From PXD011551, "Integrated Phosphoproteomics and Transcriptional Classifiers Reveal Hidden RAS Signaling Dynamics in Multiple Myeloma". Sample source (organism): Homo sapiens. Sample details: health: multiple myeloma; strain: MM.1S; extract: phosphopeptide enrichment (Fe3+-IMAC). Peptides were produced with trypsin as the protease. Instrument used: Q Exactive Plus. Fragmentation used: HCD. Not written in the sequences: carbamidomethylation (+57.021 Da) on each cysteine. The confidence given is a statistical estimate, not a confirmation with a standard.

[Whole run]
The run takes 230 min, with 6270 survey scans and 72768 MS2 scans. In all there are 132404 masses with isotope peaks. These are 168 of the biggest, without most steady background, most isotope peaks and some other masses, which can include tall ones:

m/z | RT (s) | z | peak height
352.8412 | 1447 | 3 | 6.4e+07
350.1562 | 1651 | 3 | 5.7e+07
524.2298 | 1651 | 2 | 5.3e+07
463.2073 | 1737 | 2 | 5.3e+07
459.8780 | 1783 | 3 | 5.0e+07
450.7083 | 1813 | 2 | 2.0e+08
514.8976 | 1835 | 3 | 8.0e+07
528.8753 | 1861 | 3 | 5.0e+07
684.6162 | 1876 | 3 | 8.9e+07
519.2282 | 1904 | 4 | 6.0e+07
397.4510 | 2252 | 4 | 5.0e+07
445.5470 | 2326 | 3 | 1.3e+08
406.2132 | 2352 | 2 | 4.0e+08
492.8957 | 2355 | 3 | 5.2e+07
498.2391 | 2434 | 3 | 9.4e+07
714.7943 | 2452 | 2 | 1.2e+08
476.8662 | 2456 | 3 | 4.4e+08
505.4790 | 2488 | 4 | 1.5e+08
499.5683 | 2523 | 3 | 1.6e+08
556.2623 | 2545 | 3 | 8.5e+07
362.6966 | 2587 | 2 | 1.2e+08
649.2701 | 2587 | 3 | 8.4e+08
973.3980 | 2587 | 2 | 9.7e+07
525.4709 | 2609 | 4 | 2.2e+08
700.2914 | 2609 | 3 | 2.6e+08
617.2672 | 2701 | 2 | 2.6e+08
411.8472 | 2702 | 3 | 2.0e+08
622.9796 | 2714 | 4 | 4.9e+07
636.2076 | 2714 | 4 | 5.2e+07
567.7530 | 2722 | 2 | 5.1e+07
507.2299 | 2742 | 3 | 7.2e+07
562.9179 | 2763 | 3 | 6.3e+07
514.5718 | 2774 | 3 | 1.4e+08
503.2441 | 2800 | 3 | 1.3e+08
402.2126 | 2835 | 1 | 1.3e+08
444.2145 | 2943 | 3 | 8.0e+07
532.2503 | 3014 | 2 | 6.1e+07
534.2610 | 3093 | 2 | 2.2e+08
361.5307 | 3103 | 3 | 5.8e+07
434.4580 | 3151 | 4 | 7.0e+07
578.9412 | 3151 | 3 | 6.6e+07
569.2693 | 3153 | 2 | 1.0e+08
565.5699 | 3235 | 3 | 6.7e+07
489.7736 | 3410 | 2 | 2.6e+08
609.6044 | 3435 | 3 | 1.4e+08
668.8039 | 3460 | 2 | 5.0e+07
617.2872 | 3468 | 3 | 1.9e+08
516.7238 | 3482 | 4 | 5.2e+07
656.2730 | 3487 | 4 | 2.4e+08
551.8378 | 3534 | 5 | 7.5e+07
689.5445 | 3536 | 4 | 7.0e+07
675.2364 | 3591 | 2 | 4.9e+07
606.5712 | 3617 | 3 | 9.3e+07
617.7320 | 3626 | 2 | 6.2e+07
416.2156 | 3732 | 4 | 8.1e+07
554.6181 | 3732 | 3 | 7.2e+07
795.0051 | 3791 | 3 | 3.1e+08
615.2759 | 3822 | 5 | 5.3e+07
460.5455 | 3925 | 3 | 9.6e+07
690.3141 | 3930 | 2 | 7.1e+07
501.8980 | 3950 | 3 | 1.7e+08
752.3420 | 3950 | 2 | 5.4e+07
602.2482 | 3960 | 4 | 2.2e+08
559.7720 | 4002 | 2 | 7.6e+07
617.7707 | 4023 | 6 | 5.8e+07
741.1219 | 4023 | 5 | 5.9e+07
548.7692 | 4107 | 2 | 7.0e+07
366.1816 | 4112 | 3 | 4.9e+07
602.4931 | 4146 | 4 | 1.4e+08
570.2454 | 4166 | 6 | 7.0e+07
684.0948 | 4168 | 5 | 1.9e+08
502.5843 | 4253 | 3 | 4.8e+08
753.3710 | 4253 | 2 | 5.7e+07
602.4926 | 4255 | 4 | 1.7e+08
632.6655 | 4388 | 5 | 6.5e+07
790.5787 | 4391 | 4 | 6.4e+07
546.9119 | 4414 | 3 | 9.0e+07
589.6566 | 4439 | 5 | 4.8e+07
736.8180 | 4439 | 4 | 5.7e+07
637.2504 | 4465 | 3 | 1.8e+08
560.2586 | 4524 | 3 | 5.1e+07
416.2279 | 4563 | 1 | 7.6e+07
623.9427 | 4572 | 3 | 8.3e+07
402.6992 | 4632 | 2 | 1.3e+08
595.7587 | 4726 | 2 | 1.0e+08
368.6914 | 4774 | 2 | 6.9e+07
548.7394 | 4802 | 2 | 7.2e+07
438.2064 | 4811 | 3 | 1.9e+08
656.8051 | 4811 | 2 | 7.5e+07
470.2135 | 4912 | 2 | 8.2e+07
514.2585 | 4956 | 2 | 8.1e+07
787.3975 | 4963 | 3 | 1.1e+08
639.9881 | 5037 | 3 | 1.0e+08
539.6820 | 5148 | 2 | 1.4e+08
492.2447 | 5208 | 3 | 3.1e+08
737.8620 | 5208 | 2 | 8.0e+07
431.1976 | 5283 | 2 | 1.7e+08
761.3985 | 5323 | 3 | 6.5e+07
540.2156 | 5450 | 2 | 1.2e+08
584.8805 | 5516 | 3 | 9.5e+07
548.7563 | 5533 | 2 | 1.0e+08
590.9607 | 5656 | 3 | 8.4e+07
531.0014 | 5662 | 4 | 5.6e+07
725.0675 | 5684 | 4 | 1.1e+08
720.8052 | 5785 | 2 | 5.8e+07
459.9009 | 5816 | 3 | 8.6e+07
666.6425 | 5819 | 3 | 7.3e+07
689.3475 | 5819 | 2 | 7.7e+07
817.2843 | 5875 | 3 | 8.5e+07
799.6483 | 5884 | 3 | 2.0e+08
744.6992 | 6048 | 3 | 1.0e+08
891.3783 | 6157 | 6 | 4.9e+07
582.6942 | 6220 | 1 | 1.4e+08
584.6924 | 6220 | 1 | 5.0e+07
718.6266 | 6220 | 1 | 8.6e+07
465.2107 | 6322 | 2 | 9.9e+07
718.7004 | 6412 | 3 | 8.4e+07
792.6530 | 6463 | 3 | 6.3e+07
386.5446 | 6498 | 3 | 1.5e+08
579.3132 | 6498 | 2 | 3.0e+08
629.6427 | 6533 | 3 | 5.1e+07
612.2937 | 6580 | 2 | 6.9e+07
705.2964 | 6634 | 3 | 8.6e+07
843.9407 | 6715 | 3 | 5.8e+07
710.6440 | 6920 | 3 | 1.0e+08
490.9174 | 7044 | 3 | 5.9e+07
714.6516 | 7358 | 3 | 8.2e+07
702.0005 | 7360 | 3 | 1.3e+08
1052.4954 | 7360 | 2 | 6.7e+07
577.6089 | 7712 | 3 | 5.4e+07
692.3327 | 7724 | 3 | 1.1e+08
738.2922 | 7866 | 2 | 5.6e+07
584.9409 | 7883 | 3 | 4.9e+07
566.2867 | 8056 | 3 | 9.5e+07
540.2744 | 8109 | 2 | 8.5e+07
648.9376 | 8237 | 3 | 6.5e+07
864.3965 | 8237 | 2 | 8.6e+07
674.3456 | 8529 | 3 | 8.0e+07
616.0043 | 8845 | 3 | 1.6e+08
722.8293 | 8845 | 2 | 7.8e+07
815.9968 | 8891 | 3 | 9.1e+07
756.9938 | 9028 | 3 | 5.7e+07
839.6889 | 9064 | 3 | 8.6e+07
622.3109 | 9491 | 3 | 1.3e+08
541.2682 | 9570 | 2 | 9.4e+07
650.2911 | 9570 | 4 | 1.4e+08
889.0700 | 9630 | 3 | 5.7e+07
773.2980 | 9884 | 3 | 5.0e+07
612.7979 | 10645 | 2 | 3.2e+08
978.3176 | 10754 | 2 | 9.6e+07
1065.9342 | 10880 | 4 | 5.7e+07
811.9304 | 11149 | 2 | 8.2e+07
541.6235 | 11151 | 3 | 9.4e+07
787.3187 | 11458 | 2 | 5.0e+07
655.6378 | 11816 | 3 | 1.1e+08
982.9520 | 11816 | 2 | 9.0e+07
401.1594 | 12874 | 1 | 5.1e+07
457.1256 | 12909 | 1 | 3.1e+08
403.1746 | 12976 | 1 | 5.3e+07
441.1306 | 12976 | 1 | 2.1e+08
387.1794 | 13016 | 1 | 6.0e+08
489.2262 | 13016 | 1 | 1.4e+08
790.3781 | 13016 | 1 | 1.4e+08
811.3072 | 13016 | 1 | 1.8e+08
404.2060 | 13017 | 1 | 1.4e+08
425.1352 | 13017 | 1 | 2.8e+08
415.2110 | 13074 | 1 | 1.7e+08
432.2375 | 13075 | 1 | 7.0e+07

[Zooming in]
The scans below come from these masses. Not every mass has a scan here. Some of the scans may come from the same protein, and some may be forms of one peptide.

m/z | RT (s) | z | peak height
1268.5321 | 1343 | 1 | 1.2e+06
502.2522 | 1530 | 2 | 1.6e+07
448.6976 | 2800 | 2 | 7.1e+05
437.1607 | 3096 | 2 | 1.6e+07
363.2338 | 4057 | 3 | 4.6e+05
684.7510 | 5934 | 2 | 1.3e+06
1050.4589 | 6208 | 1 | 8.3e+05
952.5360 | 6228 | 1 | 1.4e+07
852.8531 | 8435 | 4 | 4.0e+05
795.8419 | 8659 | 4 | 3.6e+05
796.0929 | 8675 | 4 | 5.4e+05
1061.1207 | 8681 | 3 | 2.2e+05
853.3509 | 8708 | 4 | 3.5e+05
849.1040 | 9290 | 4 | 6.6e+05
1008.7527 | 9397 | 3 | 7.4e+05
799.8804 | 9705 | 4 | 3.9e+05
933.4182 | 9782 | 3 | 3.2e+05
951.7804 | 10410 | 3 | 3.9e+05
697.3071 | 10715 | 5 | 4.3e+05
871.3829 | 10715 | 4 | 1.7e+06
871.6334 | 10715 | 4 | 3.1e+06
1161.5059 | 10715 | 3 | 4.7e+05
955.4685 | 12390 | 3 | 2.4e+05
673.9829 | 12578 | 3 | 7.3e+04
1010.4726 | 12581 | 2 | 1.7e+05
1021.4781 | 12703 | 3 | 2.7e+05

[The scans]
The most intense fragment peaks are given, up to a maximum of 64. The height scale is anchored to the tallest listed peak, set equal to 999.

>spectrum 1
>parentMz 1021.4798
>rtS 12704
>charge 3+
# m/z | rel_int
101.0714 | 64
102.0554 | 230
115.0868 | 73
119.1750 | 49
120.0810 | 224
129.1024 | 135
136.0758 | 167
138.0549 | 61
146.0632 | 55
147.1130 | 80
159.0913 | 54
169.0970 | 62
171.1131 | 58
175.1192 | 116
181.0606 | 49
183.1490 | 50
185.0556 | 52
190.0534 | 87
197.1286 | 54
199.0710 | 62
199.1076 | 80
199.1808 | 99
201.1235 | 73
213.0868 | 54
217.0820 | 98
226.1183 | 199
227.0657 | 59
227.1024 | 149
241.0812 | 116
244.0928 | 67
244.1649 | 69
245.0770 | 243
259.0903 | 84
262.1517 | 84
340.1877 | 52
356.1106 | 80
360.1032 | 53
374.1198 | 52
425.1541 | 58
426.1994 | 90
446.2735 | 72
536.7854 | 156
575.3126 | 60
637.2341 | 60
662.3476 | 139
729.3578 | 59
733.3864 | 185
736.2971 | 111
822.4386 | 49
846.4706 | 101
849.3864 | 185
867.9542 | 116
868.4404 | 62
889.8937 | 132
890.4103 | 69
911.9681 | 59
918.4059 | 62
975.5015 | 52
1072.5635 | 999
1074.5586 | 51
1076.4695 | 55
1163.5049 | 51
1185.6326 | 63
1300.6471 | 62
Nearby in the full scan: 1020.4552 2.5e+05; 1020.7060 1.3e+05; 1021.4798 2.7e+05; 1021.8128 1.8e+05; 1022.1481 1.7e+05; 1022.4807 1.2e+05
First choice: TRS(ph)PDVIS(ph)SASTALSQDIPEIASEALSR at M+1 (prob. 0.60) or TRS(ph)PDVISS(ph)ASTALSQDIPEIASEALSR at M+1 (prob. 0.15) or TRS(ph)PDVISSAS(ph)TALSQDIPEIASEALSR at M+1 (prob. 0.10) or T(ph)RSPDVIS(ph)SASTALSQDIPEIASEALSR at M+1 (prob. 0.05)
Too few site-determining ions to place the modification firmly.
Source protein: Enhancer of mRNA-decapping protein 4 (EDC4, Q6P2E9)
Labelled peaks for the first candidate: 101.0714 is Imm-Q | 102.0554 is Imm-E | 175.1192 is y1 | 199.0710 is int(SE-H2O) | 199.1076 is int(PE-CO) | 201.1235 is int(LS) | 213.0868 is int(PD) | 217.0820 is int(SE) | 227.1024 is int(PE) | 244.0928 is int(QD) | 262.1517 is y2 | 340.1877 is int(IPE) | 425.1541 is b3 | 446.2735 is y4 | 536.7854 is y10++ | 575.3126 is y5 | 637.2341 is b5 | 662.3476 is y6 | 733.3864 is y7 | 736.2971 is b6 | 846.4706 is y8 | 849.3864 is b7 | 889.8937 is b17-H3PO4++ | 918.4059 is b8-H3PO4 | 975.5015 is y9 | 1072.5635 is y10 | 1076.4695 is b10-H3PO4 | 1163.5049 is b11-H3PO4 | 1185.6326 is y11

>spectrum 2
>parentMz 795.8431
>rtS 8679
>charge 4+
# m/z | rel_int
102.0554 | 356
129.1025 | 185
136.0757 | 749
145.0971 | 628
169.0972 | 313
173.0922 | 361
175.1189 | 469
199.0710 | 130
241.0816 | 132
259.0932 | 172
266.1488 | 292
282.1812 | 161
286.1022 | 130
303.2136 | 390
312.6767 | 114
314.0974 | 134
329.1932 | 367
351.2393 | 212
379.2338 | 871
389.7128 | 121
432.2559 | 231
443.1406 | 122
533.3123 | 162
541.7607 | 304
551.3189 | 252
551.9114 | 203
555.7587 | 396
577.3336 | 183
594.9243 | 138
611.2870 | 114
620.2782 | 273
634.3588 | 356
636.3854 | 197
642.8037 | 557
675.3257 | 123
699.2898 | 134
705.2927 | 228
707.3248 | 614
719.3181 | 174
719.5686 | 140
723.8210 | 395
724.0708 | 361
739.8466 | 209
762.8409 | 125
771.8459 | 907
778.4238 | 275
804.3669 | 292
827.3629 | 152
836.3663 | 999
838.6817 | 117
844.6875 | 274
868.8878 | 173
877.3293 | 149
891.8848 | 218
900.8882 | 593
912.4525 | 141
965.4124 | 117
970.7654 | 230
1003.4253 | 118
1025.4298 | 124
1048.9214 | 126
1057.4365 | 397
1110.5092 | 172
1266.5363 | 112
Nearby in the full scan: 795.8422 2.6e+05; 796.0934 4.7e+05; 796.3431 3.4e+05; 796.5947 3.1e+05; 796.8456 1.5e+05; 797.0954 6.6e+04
First choice: TAPPALPTGYDS(ph)EEEEESRPM(ox)SYDEKR (prob. 0.90)
Source protein: Bromodomain-containing protein 2 (BRD2, P25440)
Labelled peaks: 102.0554 is Imm-E | 136.0757 is Imm-Y | 145.0971 is a2 | 169.0972 is int(AP) | 173.0922 is b2 | 175.1189 is y1 | 241.0816 is int(EE-H2O) | 259.0932 is int(EE) | 266.1488 is int(APP) | 282.1812 is int(PAL) | 303.2136 is y2 | 379.2338 is int(PPAL) | 432.2559 is y3 | 533.3123 is b6-H2O | 551.3189 is b6 | 577.3336 is int(PPALPT) | 642.8037 is y10++ | 675.3257 is y11-CH4SO++ | 707.3248 is y11++ | 739.8466 is y12-CH4SO++ | 762.8409 is y12-H2O++ | 771.8459 is y12++ | 804.3669 is y13-CH4SO++ | 827.3629 is y13-H2O++ | 836.3663 is y13++ | 868.8878 is y14-CH4SO++ | 891.8848 is y14-H2O++ | 900.8882 is y14++ | 965.4124 is y15++ | 1003.4253 is y25+++ | 1057.4365 is y17-H3PO4++ | 1266.5363 is y21-H3PO4++

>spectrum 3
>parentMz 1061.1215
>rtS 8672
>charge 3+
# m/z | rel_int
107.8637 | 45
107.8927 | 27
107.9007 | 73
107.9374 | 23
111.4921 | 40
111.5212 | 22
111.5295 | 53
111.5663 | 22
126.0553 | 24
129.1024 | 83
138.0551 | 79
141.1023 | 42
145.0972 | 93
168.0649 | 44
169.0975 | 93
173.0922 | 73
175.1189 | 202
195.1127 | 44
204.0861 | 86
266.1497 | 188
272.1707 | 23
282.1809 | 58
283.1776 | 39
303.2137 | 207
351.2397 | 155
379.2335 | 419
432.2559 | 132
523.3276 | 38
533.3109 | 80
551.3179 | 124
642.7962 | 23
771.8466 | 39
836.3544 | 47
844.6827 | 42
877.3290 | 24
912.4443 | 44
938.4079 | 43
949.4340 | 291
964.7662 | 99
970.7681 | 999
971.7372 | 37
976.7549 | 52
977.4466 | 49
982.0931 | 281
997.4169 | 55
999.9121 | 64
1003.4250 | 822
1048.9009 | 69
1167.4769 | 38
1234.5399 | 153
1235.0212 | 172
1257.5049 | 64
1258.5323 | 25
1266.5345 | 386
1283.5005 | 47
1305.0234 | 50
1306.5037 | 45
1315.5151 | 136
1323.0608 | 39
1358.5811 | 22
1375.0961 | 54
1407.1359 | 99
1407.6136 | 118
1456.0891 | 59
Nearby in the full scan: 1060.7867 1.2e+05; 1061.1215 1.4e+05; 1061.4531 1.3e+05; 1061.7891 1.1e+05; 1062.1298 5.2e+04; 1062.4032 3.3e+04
First choice: TAPPALPTGYDS(ph)EEEEESRPM(ox)SYDEKR at M+1 (prob. 0.90) or TAPPALPTGYDSEEEEESRPM(ox)S(ph)YDEKR at M+1 (prob. 0.05)
Too few site-determining ions to place the modification firmly.
Source protein: Bromodomain-containing protein 2 (BRD2, P25440)
Labelled peaks for the first candidate: 145.0972 is a2 | 173.0922 is b2 | 175.1189 is y1 | 266.1497 is int(APP) | 282.1809 is int(PAL) | 303.2137 is y2 | 379.2335 is int(PPAL) | 432.2559 is y3 | 533.3109 is b6-H2O | 551.3179 is b6 | 642.7962 is y10++ | 771.8466 is y12++ | 999.9121 is y16-H3PO4++ | 1003.4250 is y25+++ | 1048.9009 is y16++ | 1167.4769 is y19-H3PO4++ | 1266.5345 is y21-H3PO4++ | 1306.5037 is y21-H2O++ | 1315.5151 is y21++ | 1323.0608 is y22-H3PO4++ | 1358.5811 is y23-H3PO4++ | 1456.0891 is y24++

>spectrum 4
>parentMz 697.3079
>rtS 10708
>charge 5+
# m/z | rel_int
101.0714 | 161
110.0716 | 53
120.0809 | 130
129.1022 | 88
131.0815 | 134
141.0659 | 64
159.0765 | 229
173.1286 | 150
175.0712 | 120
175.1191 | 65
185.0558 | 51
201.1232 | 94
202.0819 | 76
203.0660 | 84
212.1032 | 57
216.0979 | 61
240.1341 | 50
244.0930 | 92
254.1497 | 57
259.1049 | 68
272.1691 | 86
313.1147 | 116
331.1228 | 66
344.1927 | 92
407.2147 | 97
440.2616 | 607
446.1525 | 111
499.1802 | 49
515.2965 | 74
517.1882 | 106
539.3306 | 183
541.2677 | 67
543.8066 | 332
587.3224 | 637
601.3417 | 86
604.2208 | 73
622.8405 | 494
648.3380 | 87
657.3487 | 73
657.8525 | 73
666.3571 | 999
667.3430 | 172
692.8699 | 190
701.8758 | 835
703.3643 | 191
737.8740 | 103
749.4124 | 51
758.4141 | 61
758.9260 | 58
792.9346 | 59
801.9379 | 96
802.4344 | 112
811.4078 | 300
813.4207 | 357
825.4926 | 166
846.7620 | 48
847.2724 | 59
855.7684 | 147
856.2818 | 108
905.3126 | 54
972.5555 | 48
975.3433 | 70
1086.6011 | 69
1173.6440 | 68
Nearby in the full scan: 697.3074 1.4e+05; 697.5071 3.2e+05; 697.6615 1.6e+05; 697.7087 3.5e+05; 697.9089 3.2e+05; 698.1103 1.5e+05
First choice: DSQDASAEQS(ph)DHDDEVASLASASGGFGTKVPAPR (prob. 0.85) or DSQDAS(ph)AEQSDHDDEVASLASASGGFGTKVPAPR (prob. 0.10)
Too few site-determining ions to place the modification firmly.
Source protein: Enhancer of mRNA-decapping protein 4 (EDC4, Q6P2E9)
Labelled peaks for the first candidate: 101.0714 is Imm-Q | 110.0716 is Imm-H | 120.0809 is Imm-F | 131.0815 is int(AS-CO) | 141.0659 is int(AS-H2O) | 159.0765 is int(AS) | 173.1286 is int(SL-CO) | 175.0712 is a2 | 175.1191 is y1 | 185.0558 is b2-H2O | 201.1232 is int(SL) | 202.0819 is int(SGG) | 203.0660 is b2 | 216.0979 is int(SQ) | 244.0930 is int(QD) | 272.1691 is y2 | 313.1147 is b3-H2O | 331.1228 is b3 | 440.2616 is y4 | 446.1525 is b4 | 499.1802 is b5-H2O | 515.2965 is y10++ | 517.1882 is b5 | 539.3306 is y5 | 543.8066 is y11++ | 587.3224 is y12++ | 604.2208 is b6 | 622.8405 is y13++ | 657.3487 is y14-H2O++ | 657.8525 is y14-H2O++ M+1 | 666.3571 is y14++ | 692.8699 is y15-H2O++ | 701.8758 is y15++ | 749.4124 is y16-H2O++ | 758.4141 is y16++ | 792.9346 is y17-H2O++ | 801.9379 is y17++ | 802.4344 is y17++ M+1 | 825.4926 is y8 | 846.7620 is b15-H2O++ | 855.7684 is b15++ | 905.3126 is b16++ | 972.5555 is y9 | 975.3433 is b18-H2O++ | 1086.6011 is y11 | 1173.6440 is y12

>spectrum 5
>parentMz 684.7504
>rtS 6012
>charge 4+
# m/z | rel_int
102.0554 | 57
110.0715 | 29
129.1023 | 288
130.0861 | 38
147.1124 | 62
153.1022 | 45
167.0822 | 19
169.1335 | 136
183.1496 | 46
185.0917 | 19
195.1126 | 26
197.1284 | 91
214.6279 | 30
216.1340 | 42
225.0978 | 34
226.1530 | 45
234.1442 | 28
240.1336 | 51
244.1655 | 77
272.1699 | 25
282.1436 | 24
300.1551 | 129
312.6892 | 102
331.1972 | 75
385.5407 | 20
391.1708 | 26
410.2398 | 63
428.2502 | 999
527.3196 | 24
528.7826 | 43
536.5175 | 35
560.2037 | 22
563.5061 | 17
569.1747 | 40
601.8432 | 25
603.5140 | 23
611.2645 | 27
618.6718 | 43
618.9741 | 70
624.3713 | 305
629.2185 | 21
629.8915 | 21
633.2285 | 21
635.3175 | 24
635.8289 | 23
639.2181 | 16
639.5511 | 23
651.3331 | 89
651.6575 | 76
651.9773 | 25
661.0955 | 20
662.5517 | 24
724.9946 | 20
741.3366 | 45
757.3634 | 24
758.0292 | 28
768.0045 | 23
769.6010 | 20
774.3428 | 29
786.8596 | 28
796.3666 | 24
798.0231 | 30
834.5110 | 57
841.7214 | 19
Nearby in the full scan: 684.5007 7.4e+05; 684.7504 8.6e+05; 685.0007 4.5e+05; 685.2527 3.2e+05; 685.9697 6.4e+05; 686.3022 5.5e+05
First choice: unassigned

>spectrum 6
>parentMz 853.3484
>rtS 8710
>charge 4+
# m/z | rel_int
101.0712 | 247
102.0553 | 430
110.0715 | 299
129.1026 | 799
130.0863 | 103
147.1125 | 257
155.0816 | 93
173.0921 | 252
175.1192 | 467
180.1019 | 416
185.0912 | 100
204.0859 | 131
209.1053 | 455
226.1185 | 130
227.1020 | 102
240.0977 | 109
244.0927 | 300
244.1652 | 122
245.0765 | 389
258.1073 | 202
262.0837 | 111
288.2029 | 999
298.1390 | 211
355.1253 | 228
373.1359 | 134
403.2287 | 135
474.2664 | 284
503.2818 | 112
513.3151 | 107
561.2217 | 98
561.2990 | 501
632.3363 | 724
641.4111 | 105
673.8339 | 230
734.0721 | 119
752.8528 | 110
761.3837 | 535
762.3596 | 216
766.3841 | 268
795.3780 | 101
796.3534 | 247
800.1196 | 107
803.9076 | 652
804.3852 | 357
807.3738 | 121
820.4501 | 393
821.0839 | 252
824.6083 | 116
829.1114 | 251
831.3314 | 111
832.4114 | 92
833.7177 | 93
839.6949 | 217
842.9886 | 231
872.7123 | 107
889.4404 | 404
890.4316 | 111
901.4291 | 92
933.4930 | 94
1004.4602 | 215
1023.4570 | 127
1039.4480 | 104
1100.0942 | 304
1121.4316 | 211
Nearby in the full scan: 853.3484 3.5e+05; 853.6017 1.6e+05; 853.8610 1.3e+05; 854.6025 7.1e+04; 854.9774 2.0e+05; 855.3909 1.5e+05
First choice: TAM(ox)ST(ph)PHVAEPAENEQDEQDEN(deam)GAEASADLR at M+1 (prob. 0.90)
Source protein: Moesin (MSN, P26038)
Labelled peaks: 101.0712 is Imm-Q | 102.0553 is Imm-E | 110.0715 is Imm-H | 155.0816 is b2-H2O | 173.0921 is b2 | 175.1192 is y1 | 240.0977 is int(GAE-H2O) | 244.0927 is int(N(deam)GA) | 258.1073 is int(GAE) | 288.2029 is y2 | 298.1390 is int(AEP) | 355.1253 is int(ENE-H2O) | 373.1359 is int(ENE) | 403.2287 is y3 | 474.2664 is y4 | 561.2217 is b10++ | 561.2990 is y5 | 632.3363 is y6 | 761.3837 is y7 | 831.3314 is b15++ | 832.4114 is y8 | 889.4404 is y9 | 1004.4602 is y10 | 1023.4570 is b10-H3PO4 | 1121.4316 is b10

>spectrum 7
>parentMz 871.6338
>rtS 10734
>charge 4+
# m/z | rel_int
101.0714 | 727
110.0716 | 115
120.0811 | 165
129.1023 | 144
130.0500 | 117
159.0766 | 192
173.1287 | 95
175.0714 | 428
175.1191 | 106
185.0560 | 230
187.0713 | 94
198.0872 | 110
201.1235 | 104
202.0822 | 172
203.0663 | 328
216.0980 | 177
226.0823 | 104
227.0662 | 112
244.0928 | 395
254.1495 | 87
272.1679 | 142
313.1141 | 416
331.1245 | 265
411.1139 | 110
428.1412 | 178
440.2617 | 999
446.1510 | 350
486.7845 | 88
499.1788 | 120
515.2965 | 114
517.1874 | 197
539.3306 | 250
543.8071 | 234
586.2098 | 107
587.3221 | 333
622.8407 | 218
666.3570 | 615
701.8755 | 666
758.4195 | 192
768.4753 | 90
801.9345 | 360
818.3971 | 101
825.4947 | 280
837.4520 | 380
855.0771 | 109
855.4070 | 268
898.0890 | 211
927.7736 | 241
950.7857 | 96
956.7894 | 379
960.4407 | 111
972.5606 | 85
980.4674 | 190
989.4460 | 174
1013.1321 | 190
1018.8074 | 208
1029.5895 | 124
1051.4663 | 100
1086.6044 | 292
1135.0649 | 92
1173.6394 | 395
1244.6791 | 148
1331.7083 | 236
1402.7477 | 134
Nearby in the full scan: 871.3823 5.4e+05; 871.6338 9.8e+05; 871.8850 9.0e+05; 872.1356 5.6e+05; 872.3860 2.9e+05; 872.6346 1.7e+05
First choice: DSQDASAEQS(ph)DHDDEVASLASASGGFGTKVPAPR at M+1 (prob. 0.85) or DSQDAS(ph)AEQSDHDDEVASLASASGGFGTKVPAPR at M+1 (prob. 0.15)
Too few site-determining ions to place the modification firmly.
Source protein: Enhancer of mRNA-decapping protein 4 (EDC4, Q6P2E9)
Labelled peaks for the first candidate: 101.0714 is Imm-Q | 110.0716 is Imm-H | 120.0811 is Imm-F | 159.0766 is int(AS) | 173.1287 is int(SL-CO) | 175.0714 is a2 | 175.1191 is y1 | 185.0560 is b2-H2O | 187.0713 is int(DA) | 198.0872 is int(SQ-H2O) | 201.1235 is int(SL) | 202.0822 is int(SGG) | 203.0663 is b2 | 216.0980 is int(SQ) | 244.0928 is int(QD) | 313.1141 is b3-H2O | 331.1245 is b3 | 428.1412 is b4-H2O | 440.2617 is y4 | 446.1510 is b4 | 486.7845 is y9++ | 499.1788 is b5-H2O | 515.2965 is y10++ | 517.1874 is b5 | 539.3306 is y5 | 543.8071 is y11++ | 586.2098 is b6-H2O | 587.3221 is y12++ | 622.8407 is y13++ | 666.3570 is y14++ | 701.8755 is y15++ | 758.4195 is y16++ | 768.4753 is y7 | 801.9345 is y17++ | 825.4947 is y8 | 837.4520 is y18++ | 960.4407 is y28+++ | 972.5606 is y9 | 989.4460 is y29+++ | 1013.1321 is y30+++ | 1029.5895 is y10 | 1051.4663 is y31+++ | 1086.6044 is y11 | 1135.0649 is y23++ | 1173.6394 is y12 | 1244.6791 is y13 | 1331.7083 is y14 | 1402.7477 is y15

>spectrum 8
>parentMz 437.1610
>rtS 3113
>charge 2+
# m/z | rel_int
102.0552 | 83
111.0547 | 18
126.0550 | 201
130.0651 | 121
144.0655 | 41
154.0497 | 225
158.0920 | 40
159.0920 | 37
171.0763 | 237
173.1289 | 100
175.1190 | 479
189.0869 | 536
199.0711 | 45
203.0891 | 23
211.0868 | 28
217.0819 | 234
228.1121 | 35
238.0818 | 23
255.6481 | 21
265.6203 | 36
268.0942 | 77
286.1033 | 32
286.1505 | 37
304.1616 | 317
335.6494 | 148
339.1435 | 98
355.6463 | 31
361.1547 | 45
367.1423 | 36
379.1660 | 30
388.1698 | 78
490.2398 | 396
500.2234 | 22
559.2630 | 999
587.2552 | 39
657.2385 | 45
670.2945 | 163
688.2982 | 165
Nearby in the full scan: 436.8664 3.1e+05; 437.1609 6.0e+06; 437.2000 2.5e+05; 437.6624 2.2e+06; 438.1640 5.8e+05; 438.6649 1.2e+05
First choice: SES(ph)SNNR (prob. 0.65) or anything else (prob. 0.35)
Source protein: Trinucleotide repeat-containing gene 6A protein (TNRC6A, Q8NDV7), if the peptide is right
Labelled peaks: 102.0552 is Imm-E | 158.0920 is y1-NH3 | 175.1190 is y1 | 189.0869 is a2 | 199.0711 is b2-H2O | 217.0819 is b2 | 286.1033 is b3-H3PO4 | 388.1698 is prec-H3PO4++ | 490.2398 is y4 | 559.2630 is y5-H3PO4 | 657.2385 is y5 | 688.2982 is y6-H3PO4

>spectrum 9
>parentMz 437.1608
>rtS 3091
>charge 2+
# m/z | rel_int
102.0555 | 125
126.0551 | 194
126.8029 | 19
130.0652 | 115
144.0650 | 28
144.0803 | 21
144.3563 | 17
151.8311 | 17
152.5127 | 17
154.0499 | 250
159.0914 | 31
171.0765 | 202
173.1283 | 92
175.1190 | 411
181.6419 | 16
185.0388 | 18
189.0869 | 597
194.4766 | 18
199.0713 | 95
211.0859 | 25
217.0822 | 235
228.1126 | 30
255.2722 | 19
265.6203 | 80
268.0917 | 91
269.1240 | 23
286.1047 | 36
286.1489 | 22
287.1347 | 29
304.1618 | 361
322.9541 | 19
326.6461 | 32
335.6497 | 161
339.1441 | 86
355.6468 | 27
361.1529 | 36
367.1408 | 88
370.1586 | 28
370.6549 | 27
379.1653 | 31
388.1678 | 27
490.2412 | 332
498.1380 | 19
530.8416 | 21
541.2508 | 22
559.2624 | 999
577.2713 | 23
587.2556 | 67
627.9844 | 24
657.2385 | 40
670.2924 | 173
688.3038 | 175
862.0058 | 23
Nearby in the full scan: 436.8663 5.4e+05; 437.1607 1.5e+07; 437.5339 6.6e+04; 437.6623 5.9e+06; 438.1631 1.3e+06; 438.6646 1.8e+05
First choice: SES(ph)SNNR (prob. 0.55) or anything else (prob. 0.45)
Source protein: Trinucleotide repeat-containing gene 6A protein (TNRC6A, Q8NDV7), if the peptide is right
Labelled peaks: 102.0555 is Imm-E | 175.1190 is y1 | 189.0869 is a2 | 199.0713 is b2-H2O | 217.0822 is b2 | 286.1047 is b3-H3PO4 | 388.1678 is prec-H3PO4++ | 490.2412 is y4 | 559.2624 is y5-H3PO4 | 657.2385 is y5 | 688.3038 is y6-H3PO4

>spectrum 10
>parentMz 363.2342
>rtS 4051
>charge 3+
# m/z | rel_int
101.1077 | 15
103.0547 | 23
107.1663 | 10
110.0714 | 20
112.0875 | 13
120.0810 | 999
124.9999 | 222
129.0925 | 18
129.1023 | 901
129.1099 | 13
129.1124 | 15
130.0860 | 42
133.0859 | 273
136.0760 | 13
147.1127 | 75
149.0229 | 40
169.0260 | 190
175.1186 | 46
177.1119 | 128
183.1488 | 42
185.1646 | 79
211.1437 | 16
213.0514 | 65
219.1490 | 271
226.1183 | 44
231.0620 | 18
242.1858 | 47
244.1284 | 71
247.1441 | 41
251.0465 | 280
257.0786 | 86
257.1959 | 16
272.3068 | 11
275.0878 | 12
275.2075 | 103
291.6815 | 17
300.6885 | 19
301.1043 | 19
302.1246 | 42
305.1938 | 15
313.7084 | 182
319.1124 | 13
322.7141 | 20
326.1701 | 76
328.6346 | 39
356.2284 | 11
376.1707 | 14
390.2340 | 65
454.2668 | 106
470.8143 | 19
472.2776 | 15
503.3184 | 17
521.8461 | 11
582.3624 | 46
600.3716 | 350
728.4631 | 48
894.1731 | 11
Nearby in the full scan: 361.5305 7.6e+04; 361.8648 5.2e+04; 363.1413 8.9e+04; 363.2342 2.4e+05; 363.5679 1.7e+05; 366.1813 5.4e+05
First choice: FVIKPIDKK (prob. 0.99)
Source protein: Moesin (MSN, P26038) (or a close relative)
Labelled peaks: 101.1077 is Imm-K | 120.0810 is Imm-F | 129.1023 is y1-H2O | 130.0860 is y1-NH3 | 147.1127 is y1 | 219.1490 is a2 | 247.1441 is b2 | 257.1959 is y2-H2O | 275.2075 is y2 | 291.6815 is y5-H2O++ | 300.6885 is y5++ | 326.1701 is int(PID) | 390.2340 is y3 | 454.2668 is int(KPID) | 470.8143 is y8++ | 503.3184 is y4 | 582.3624 is y5-H2O | 600.3716 is y5 | 728.4631 is y6

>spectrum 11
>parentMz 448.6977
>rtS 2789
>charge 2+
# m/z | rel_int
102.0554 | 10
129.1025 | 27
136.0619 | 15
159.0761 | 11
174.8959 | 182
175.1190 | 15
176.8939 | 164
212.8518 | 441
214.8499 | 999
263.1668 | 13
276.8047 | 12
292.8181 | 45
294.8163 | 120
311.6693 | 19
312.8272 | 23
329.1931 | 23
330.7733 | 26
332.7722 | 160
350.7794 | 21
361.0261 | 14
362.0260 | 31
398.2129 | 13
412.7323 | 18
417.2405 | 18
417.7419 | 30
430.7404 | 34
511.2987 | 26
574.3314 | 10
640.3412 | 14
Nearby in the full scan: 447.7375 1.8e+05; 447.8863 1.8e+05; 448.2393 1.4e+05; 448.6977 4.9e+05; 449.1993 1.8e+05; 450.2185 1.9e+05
First choice: ASELS(ph)PGR (prob. 0.90)
Source protein: FAD synthase (FLAD1, Q8NFF5)
Labelled peaks: 102.0554 is Imm-E | 159.0761 is b2 | 175.1190 is y1 | 329.1931 is y3 | 398.2129 is y4-H3PO4 | 511.2987 is y5-H3PO4 | 640.3412 is y6-H3PO4

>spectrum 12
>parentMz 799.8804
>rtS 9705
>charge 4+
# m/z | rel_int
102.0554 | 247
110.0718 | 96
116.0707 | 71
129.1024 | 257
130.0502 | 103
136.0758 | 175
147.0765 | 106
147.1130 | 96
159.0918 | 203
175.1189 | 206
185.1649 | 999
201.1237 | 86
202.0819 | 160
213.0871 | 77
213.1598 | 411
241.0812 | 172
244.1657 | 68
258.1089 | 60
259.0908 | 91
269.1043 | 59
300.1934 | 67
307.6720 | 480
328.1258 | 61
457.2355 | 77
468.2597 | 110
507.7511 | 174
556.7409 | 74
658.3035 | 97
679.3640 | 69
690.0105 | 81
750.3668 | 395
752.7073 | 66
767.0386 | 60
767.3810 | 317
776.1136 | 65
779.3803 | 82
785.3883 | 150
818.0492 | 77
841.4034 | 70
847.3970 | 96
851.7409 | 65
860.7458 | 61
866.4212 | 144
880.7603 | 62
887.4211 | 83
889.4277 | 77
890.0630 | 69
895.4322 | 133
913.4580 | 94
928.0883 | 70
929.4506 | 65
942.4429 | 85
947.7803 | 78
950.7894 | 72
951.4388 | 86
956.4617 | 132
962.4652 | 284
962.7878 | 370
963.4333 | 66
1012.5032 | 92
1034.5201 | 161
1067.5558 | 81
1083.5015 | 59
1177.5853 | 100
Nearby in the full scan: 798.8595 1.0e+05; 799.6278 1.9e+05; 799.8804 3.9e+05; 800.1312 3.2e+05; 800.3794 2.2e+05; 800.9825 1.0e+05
First choice: VLSNSGWGQTPIKQNTAWDTETS(ph)PRGER at M+1 (prob. 0.80) or VLSNSGWGQTPIKQNTAWDT(ph)ETSPRGER at M+1 (prob. 0.05) or anything else (prob. 0.15)
Too few site-determining ions to place the modification firmly.
Source protein: Trinucleotide repeat-containing gene 6A protein (TNRC6A, Q8NDV7)
Labelled peaks for the first candidate: 102.0554 is Imm-E | 159.0918 is Imm-W | 175.1189 is y1 | 185.1649 is a2 | 213.1598 is b2 | 300.1934 is b3 | 307.6720 is y5++ | 507.7511 is y9-H3PO4++ | 556.7409 is y9++ | 658.3035 is y11-H3PO4++ | 818.0492 is y21+++ | 928.0883 is y24+++ | 929.4506 is b9 | 1034.5201 is y18-H3PO4++ | 1083.5015 is y18++ | 1177.5853 is y21-H3PO4++

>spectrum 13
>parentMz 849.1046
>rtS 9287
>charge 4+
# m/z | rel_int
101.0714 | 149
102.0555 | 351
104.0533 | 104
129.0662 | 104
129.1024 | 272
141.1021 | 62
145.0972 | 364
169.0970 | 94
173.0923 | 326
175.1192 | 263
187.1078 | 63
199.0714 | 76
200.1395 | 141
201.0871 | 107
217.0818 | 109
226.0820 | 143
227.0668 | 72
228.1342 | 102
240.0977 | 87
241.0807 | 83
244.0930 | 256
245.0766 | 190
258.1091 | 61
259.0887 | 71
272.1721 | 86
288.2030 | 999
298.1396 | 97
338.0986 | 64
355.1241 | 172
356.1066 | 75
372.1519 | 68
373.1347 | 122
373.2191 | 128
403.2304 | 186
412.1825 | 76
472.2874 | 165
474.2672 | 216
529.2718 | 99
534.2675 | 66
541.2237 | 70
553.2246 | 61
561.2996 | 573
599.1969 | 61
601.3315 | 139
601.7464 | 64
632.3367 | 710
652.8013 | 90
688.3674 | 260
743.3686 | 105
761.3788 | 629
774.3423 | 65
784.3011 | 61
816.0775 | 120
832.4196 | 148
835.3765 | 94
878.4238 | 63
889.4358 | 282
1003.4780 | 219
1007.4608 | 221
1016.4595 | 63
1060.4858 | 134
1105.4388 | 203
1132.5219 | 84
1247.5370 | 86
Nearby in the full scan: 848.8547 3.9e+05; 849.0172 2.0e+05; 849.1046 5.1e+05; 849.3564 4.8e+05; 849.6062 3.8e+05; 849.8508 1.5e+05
First choice: TAMST(ph)PHVAEPAENEQDEQDENGAEASADLR at M+1 (prob. 0.60) or TAMS(ph)TPHVAEPAENEQDEQDENGAEASADLR at M+1 (prob. 0.35)
Too few site-determining ions to place the modification firmly.
Source protein: Moesin (MSN, P26038)
Labelled peaks for the first candidate: 101.0714 is Imm-Q | 102.0555 is Imm-E | 104.0533 is Imm-M | 129.0662 is int(GA) | 141.1021 is int(PA-CO) | 145.0972 is a2 | 169.0970 is int(PA) | 173.0923 is b2 | 175.1192 is y1 | 201.0871 is int(AE) | 217.0818 is int(DE-CO) | 226.0820 is int(EN-H2O) | 227.0668 is int(DE-H2O) | 240.0977 is int(EQ-H2O) | 244.0930 is int(EN) | 245.0766 is int(DE) | 258.1091 is int(EQ) | 288.2030 is y2 | 298.1396 is int(AEP) | 355.1241 is int(ENE-H2O) | 372.1519 is int(NEQ) | 373.1347 is int(ENE) | 403.2304 is y3 | 412.1825 is int(PAEN) | 474.2672 is y4 | 534.2675 is int(PHVAE) | 541.2237 is int(PAENE) | 553.2246 is b10++ | 561.2996 is y5 | 601.7464 is b11++ | 632.3367 is y6 | 652.8013 is b13-H3PO4++ | 743.3686 is y7-H2O | 761.3788 is y7 | 774.3423 is b15-H3PO4++ | 832.4196 is y8 | 878.4238 is b9-H3PO4 | 889.4358 is y9 | 1003.4780 is y10 | 1007.4608 is b10-H3PO4 | 1105.4388 is b10 | 1132.5219 is y11

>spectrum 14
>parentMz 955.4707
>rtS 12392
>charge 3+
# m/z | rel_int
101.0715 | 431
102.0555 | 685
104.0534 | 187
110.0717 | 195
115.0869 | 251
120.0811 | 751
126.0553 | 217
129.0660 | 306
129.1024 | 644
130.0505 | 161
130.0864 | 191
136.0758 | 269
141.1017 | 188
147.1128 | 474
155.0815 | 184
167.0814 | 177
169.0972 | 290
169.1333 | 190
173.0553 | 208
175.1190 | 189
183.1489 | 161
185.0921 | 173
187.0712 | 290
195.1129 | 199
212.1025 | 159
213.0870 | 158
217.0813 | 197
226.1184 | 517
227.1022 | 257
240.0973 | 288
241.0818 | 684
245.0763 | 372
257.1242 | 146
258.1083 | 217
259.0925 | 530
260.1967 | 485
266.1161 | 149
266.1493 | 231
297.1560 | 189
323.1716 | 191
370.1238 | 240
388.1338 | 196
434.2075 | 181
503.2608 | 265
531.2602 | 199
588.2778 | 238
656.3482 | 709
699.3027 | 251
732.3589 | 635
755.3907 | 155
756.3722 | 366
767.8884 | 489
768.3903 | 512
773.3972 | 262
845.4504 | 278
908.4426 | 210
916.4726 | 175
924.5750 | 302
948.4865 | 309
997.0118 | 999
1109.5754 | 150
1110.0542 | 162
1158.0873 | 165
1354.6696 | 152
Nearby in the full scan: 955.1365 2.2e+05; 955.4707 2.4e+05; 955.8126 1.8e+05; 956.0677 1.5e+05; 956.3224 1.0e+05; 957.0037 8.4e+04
First choice: QGPVS(ph)PGPAPPPSFIMSYKLPMEDLK at M+1 (prob. 0.90)
Source protein: Lysine-specific demethylase 5A (KDM5A, P29375)
Labelled peaks: 101.0715 is a1 | 102.0555 is Imm-E | 104.0534 is Imm-M | 120.0811 is Imm-F | 129.1024 is y1-H2O | 130.0864 is y1-NH3 | 136.0758 is Imm-Y | 147.1128 is y1 | 226.1184 is int(GPA) | 260.1967 is y2 | 266.1161 is b3-NH3 | 266.1493 is int(PAP) | 323.1716 is int(PGPA) | 732.3589 is y6 | 773.3972 is b9-H3PO4 | 845.4504 is y7 | 948.4865 is y16++ | 997.0118 is y17++ | 1109.5754 is y20++ | 1158.0873 is y21++ | 1354.6696 is y11

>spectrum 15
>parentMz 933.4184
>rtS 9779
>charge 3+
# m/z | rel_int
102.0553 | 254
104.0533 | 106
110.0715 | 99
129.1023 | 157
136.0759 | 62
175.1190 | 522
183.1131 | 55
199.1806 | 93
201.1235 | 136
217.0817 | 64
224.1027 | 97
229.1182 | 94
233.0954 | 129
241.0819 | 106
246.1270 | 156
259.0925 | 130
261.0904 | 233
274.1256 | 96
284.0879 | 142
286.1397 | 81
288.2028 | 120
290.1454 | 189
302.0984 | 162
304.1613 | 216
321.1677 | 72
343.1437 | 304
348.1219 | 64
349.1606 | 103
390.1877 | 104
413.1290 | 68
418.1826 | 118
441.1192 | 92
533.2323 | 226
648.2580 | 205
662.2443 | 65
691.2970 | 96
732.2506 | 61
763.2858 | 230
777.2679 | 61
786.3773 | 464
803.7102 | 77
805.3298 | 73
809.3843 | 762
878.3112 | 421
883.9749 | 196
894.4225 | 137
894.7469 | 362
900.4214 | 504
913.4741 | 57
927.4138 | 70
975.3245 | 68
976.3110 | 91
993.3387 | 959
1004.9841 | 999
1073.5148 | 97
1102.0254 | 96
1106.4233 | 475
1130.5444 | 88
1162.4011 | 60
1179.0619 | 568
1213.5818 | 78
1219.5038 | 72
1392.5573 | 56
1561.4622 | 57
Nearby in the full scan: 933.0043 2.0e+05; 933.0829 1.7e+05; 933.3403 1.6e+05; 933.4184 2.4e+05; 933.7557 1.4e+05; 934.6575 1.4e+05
First choice: CLS(ph)PGGHPTYRPAYLLENEEEER at M+1 (prob. 0.90)
Source protein: FAD synthase (FLAD1, Q8NFF5)
Labelled peaks: 102.0553 is Imm-E | 110.0715 is Imm-H | 136.0759 is Imm-Y | 175.1190 is y1 | 246.1270 is a2 | 274.1256 is b2 | 304.1613 is y2 | 343.1437 is b3-H3PO4 | 349.1606 is int(PGGH) | 413.1290 is a3 | 441.1192 is b3 | 786.3773 is y20+++ | 805.3298 is y6 | 900.4214 is prec-H3PO4+++ | 927.4138 is prec-NH3+++ | 1004.9841 is y16++ | 1073.5148 is y17++ | 1102.0254 is y18++ | 1130.5444 is y19++ | 1179.0619 is y20++ | 1213.5818 is y21-H3PO4++

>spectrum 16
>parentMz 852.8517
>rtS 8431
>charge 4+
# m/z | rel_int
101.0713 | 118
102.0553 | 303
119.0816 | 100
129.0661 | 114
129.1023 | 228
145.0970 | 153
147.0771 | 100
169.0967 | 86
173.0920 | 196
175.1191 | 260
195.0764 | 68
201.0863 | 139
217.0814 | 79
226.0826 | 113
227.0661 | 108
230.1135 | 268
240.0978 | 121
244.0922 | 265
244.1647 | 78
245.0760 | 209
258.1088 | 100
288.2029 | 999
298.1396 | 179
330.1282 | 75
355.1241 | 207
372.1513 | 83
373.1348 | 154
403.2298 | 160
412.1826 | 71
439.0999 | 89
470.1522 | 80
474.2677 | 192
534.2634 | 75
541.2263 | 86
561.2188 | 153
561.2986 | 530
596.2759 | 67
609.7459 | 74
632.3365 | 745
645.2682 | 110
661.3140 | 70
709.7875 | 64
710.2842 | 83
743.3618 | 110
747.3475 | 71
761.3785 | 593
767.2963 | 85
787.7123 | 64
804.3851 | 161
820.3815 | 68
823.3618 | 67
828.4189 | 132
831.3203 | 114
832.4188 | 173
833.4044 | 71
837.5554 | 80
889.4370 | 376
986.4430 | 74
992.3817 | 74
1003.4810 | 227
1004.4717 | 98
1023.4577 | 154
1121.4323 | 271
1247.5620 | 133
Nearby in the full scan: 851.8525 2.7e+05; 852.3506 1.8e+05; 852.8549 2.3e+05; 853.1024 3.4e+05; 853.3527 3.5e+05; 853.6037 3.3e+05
First choice: TAM(ox)ST(ph)PHVAEPAENEQDEQDENGAEASADLR (prob. 0.65) or TAM(ox)S(ph)TPHVAEPAENEQDEQDENGAEASADLR (prob. 0.35)
Too few site-determining ions to place the modification firmly.
Source protein: Moesin (MSN, P26038)
Labelled peaks for the first candidate: 101.0713 is Imm-Q | 102.0553 is Imm-E | 129.0661 is int(GA) | 145.0970 is a2 | 169.0967 is int(PA) | 173.0920 is b2 | 175.1191 is y1 | 201.0863 is int(AE) | 217.0814 is int(DE-CO) | 226.0826 is int(EN-H2O) | 227.0661 is int(DE-H2O) | 230.1135 is int(ASA) | 240.0978 is int(EQ-H2O) | 244.0922 is int(EN) | 245.0760 is int(DE) | 258.1088 is int(EQ) | 288.2029 is y2 | 298.1396 is int(AEP) | 355.1241 is int(ENE-H2O) | 372.1513 is int(NEQ) | 373.1348 is int(ENE) | 403.2298 is y3 | 412.1826 is int(PAEN) | 474.2677 is y4 | 534.2634 is int(PHVAE) | 541.2263 is int(PAENE) | 561.2188 is b10++ | 561.2986 is y5 | 596.2759 is b12-H3PO4++ | 609.7459 is b11++ | 632.3365 is y6 | 645.2682 is b12++ | 709.7875 is b13++ | 710.2842 is b13++ M+1 | 743.3618 is y7-H2O | 761.3785 is y7 | 832.4188 is y8 | 889.4370 is y9 | 992.3817 is b9 | 1003.4810 is y10 | 1023.4577 is b10-H3PO4 | 1121.4323 is b10

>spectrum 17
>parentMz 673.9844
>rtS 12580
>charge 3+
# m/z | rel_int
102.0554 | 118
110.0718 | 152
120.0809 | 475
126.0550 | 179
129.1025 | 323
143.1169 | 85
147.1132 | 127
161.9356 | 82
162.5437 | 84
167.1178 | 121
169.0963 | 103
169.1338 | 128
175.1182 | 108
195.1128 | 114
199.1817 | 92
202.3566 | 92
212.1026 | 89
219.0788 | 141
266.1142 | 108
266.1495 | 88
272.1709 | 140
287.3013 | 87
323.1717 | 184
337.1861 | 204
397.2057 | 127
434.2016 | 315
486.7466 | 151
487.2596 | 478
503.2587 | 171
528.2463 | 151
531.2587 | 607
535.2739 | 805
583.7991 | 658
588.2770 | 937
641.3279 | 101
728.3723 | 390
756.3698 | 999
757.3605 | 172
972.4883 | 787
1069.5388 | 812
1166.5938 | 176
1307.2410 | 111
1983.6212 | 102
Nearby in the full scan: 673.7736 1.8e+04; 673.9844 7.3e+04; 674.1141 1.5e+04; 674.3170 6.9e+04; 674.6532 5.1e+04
First choice: (pyro)-QGPVS(ph)PGPAPPPSFIMSYK (prob. 0.98)
Source protein: Lysine-specific demethylase 5A (KDM5A, P29375)
Labelled peaks: 120.0809 is Imm-F | 129.1025 is y1-H2O | 147.1132 is y1 | 167.1178 is int(PP-CO) | 169.0963 is int(PA) | 195.1128 is int(PP) | 219.0788 is int(MS) | 266.1142 is b3 | 266.1495 is int(PAP) | 323.1717 is int(PGPA) | 397.2057 is y3 | 434.2016 is b5-H3PO4 | 486.7466 is y8++ | 528.2463 is y4 | 531.2587 is b6-H3PO4 | 535.2739 is y9++ | 583.7991 is y10++ | 588.2770 is b7-H3PO4 | 641.3279 is y5 | 756.3698 is b9-H3PO4 | 972.4883 is y8 | 1069.5388 is y9 | 1166.5938 is y10

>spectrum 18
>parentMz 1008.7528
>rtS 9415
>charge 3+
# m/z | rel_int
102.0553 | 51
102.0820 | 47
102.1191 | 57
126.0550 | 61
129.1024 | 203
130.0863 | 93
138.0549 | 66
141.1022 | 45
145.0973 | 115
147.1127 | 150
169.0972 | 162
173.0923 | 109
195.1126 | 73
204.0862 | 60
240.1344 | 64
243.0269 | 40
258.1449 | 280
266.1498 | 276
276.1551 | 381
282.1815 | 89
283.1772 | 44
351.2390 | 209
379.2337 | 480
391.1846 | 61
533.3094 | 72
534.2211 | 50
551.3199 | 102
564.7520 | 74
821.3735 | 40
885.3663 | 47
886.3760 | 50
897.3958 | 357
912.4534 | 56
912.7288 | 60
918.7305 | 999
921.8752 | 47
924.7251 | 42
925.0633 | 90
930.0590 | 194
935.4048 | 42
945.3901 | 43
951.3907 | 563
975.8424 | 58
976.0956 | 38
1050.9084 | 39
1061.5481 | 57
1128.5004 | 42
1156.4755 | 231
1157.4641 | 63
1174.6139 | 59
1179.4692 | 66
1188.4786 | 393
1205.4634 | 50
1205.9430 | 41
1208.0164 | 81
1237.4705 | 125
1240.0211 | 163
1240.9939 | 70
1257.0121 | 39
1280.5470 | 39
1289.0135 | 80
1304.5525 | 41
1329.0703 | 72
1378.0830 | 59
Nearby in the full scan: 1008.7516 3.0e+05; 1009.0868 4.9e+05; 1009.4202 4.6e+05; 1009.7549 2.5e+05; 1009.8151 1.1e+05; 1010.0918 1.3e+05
Against scan 2, the neutral mass is about 156.11 Da lighter. The peaks in common include that scan's b2 and b6. Moved by the same mass, divided by the ion's charge: that scan's y2 to 147.1127 (y1 here), y3 to 276.1551 (y2 here), y10++ to 564.7520 (y9++ here), y25+++ to 951.3907 (y24+++ here).
First choice: TAPPALPTGYDS(ph)EEEEESRPM(ox)SYDEK (prob. 0.80) or TAPPALPTGYDSEEEEES(ph)RPM(ox)SYDEK (prob. 0.05) or anything else (prob. 0.15)
Too few site-determining ions to place the modification firmly.
Source protein: Bromodomain-containing protein 2 (BRD2, P25440)
Labelled peaks for the first candidate: 102.0553 is Imm-E | 129.1024 is y1-H2O | 130.0863 is y1-NH3 | 145.0973 is a2 | 147.1127 is y1 | 173.0923 is b2 | 258.1449 is y2-H2O | 266.1498 is int(APP) | 276.1551 is y2 | 282.1815 is int(PAL) | 379.2337 is int(PPAL) | 391.1846 is y3 | 533.3094 is b6-H2O | 534.2211 is int(PTGYD) | 551.3199 is b6 | 564.7520 is y9++ | 821.3735 is y7-CH4SO | 885.3663 is y7 | 886.3760 is y7 M+1 | 921.8752 is y15-H3PO4++ | 951.3907 is y24+++ | 976.0956 is prec-H3PO4+++ | 1128.5004 is y9 | 1188.4786 is y20-H3PO4++ | 1205.4634 is y20-CH4SO++ | 1237.4705 is y20++ | 1280.5470 is y22-H3PO4++ | 1329.0703 is y23-H3PO4++

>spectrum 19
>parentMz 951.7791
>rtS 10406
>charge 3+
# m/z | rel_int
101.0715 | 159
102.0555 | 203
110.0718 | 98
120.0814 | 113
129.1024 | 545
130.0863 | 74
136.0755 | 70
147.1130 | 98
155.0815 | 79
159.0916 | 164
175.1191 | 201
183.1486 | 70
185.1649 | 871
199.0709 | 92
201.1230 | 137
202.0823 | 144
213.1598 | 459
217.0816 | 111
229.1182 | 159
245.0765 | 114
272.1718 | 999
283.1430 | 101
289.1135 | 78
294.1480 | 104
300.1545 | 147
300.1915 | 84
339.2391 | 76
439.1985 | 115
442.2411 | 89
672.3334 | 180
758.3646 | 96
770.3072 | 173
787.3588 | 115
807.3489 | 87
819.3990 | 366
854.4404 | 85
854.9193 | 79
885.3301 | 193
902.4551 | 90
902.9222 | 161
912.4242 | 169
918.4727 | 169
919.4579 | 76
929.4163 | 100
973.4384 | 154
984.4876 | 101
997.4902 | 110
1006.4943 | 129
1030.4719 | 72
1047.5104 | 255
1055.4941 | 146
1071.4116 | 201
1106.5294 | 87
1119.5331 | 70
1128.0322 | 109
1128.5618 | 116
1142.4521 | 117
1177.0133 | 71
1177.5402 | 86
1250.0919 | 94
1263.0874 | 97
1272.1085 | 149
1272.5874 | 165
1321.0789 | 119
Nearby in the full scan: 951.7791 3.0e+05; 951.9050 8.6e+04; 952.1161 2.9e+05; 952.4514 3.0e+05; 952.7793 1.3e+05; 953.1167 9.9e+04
First choice: VLSNSGWGQTPIKQNTAWDTETS(ph)PR (prob. 0.90) or VLSNSGWGQTPIKQNTAWDTET(ph)SPR (prob. 0.05)
Too few site-determining ions to place the modification firmly.
Source protein: Trinucleotide repeat-containing gene 6A protein (TNRC6A, Q8NDV7)
Labelled peaks for the first candidate: 101.0715 is Imm-Q | 102.0555 is Imm-E | 159.0916 is Imm-W | 175.1191 is y1 | 185.1649 is a2 | 199.0709 is int(DT-H2O) | 201.1230 is int(LS) | 202.0823 is int(SN) | 213.1598 is b2 | 217.0816 is int(DT) | 272.1718 is y2 | 289.1135 is int(SNS) | 300.1915 is b3 | 339.2391 is int(PIK) | 442.2411 is y4-H3PO4 | 672.3334 is y6-H3PO4 | 758.3646 is y13-H3PO4++ | 770.3072 is y6 | 787.3588 is y7-H3PO4 | 807.3489 is y13++ | 885.3301 is y7 | 912.4242 is y15++ | 973.4384 is y8-H3PO4 | 1006.4943 is y18-H3PO4++ | 1055.4941 is y18++ | 1071.4116 is y8 | 1128.0322 is y20-H3PO4++ | 1142.4521 is y9 | 1272.1085 is y23-H3PO4++ | 1321.0789 is y23++

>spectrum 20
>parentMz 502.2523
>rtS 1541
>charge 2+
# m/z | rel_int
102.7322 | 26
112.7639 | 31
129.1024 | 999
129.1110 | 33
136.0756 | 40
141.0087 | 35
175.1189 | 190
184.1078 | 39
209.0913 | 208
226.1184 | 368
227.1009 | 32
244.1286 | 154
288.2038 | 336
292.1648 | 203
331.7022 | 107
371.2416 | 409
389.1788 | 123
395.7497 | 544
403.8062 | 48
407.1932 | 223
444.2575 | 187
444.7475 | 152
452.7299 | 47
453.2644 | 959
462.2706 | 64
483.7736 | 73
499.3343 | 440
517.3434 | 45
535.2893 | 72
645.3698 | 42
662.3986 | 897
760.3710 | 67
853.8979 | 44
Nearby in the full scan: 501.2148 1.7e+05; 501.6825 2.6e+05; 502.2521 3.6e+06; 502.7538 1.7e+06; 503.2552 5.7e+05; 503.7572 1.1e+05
First choice: DKYKT(ph)LR (prob. 0.99)
Source protein: Moesin (MSN, P26038) (or a close relative)
Labelled peaks: 136.0756 is Imm-Y | 175.1189 is y1 | 226.1184 is b2-H2O | 227.1009 is b2-NH3 | 244.1286 is b2 | 288.2038 is y2 | 292.1648 is int(KY) | 331.7022 is y5-H3PO4++ | 371.2416 is y3-H3PO4 | 389.1788 is b3-H2O | 395.7497 is y6-H3PO4++ | 407.1932 is b3 | 453.2644 is prec-H3PO4++ | 499.3343 is y4-H3PO4 | 535.2893 is b4 | 662.3986 is y5-H3PO4 | 760.3710 is y5

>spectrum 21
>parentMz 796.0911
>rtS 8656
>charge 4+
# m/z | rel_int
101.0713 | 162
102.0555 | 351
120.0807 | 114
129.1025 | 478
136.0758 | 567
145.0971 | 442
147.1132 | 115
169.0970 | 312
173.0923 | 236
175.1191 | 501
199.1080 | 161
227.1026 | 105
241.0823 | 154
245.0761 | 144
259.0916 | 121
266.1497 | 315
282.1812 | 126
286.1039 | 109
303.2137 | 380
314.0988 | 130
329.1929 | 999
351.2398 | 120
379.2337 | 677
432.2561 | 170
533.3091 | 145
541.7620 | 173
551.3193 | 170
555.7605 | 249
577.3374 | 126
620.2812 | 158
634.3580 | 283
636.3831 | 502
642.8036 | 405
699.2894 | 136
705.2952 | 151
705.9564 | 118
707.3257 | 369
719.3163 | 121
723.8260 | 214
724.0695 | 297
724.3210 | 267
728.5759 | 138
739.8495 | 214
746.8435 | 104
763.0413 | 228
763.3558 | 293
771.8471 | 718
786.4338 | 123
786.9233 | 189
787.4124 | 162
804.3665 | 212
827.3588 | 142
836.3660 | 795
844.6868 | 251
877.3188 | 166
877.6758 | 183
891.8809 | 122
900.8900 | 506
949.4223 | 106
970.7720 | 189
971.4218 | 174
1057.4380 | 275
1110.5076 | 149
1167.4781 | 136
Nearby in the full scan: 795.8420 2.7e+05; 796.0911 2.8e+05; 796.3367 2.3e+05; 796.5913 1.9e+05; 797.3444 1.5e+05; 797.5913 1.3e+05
First choice: TAPPALPTGYDS(ph)EEEEESRPM(ox)SYDEKR at M+1 (prob. 0.85) or anything else (prob. 0.15)
Source protein: Bromodomain-containing protein 2 (BRD2, P25440)
Labelled peaks: 102.0555 is Imm-E | 136.0758 is Imm-Y | 145.0971 is a2 | 173.0923 is b2 | 175.1191 is y1 | 266.1497 is int(APP) | 282.1812 is int(PAL) | 303.2137 is y2 | 379.2337 is int(PPAL) | 432.2561 is y3 | 533.3091 is b6-H2O | 551.3193 is b6 | 577.3374 is int(PPALPT) | 642.8036 is y10++ | 707.3257 is y11++ | 739.8495 is y12-CH4SO++ | 771.8471 is y12++ | 804.3665 is y13-CH4SO++ | 827.3588 is y13-H2O++ | 836.3660 is y13++ | 891.8809 is y14-H2O++ | 900.8900 is y14++ | 1057.4380 is y17-H3PO4++ | 1167.4781 is y19-H3PO4++

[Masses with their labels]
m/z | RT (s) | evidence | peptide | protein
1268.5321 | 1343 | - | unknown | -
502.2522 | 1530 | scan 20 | DKYKT(ph)LR | MSN (or a close relative)
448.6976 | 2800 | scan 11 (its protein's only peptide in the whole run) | ASELS(ph)PGR | FLAD1 (rests on one peptide)
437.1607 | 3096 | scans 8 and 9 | SES(ph)SNNR (uncertain) | TNRC6A, if the peptide is right
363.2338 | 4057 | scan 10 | FVIKPIDKK | MSN (or a close relative)
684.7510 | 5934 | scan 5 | unknown | -
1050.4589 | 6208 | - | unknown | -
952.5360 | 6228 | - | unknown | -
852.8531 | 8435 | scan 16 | TAM(ox)ST(ph)PHVAEPAENEQDEQDENGAEASADLR (site uncertain) | MSN
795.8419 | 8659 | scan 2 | TAPPALPTGYDS(ph)EEEEESRPM(ox)SYDEKR | BRD2
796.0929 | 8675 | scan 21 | TAPPALPTGYDS(ph)EEEEESRPM(ox)SYDEKR at M+1 | BRD2
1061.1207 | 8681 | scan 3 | TAPPALPTGYDS(ph)EEEEESRPM(ox)SYDEKR at M+1 (site uncertain) | BRD2
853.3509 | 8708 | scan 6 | TAM(ox)ST(ph)PHVAEPAENEQDEQDEN(deam)GAEASADLR at M+1 | MSN
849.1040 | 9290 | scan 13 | TAMST(ph)PHVAEPAENEQDEQDENGAEASADLR at M+1 (site uncertain) | MSN
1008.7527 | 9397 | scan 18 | TAPPALPTGYDS(ph)EEEEESRPM(ox)SYDEK (site uncertain) | BRD2
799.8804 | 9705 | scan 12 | VLSNSGWGQTPIKQNTAWDTETS(ph)PRGER at M+1 (site uncertain) | TNRC6A
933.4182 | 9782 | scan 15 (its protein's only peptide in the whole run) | CLS(ph)PGGHPTYRPAYLLENEEEER at M+1 | FLAD1 (rests on one peptide)
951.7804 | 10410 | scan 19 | VLSNSGWGQTPIKQNTAWDTETS(ph)PR (site uncertain) | TNRC6A
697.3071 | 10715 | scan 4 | DSQDASAEQS(ph)DHDDEVASLASASGGFGTKVPAPR (site uncertain) | EDC4
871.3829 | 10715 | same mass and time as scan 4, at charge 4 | DSQDASAEQS(ph)DHDDEVASLASASGGFGTKVPAPR (site uncertain) | EDC4
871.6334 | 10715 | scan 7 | DSQDASAEQS(ph)DHDDEVASLASASGGFGTKVPAPR at M+1 (site uncertain) | EDC4
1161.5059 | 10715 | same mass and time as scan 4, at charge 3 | DSQDASAEQS(ph)DHDDEVASLASASGGFGTKVPAPR (site uncertain) | EDC4
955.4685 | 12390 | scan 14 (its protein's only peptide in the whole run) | QGPVS(ph)PGPAPPPSFIMSYKLPMEDLK at M+1 | KDM5A (rests on one peptide)
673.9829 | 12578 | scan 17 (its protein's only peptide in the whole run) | (pyro)-QGPVS(ph)PGPAPPPSFIMSYK | KDM5A (rests on one peptide)
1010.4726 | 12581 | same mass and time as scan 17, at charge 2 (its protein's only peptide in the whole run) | (pyro)-QGPVS(ph)PGPAPPPSFIMSYK | KDM5A (rests on one peptide)
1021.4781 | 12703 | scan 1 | TRS(ph)PDVIS(ph)SASTALSQDIPEIASEALSR at M+1 (site uncertain) | EDC4

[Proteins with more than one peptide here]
- Scans 1, 4 and 7: 2 peptides of Enhancer of mRNA-decapping protein 4 (EDC4, Q6P2E9). These scans cover residues 727-754 and 870-903 of its 1401 residues.
- Scans 2, 3, 18 and 21: 2 peptides of Bromodomain-containing protein 2 (BRD2, P25440). These scans cover residues 622-648 of its 801 residues.
- Scans 6, 10, 13, 16 and 20: 3 peptides of Moesin (MSN, P26038). These scans cover residues 255-263, 465-495 and 554-560 of its 577 residues. 2 of the peptides could also come from a close relative.
- Scans 11 and 15: 2 peptides of FAD synthase (FLAD1, Q8NFF5). These scans cover residues 102-109 and 561-583 of its 587 residues.
- Scans 12 and 19: 2 peptides of Trinucleotide repeat-containing gene 6A protein (TNRC6A, Q8NDV7). These scans cover residues 717-744 of its 1962 residues. Scans 8 and 9 may belong here too.
- Scans 14 and 17: 2 peptides of Lysine-specific demethylase 5A (KDM5A, P29375). These scans cover residues 1662-1687 of its 1690 residues.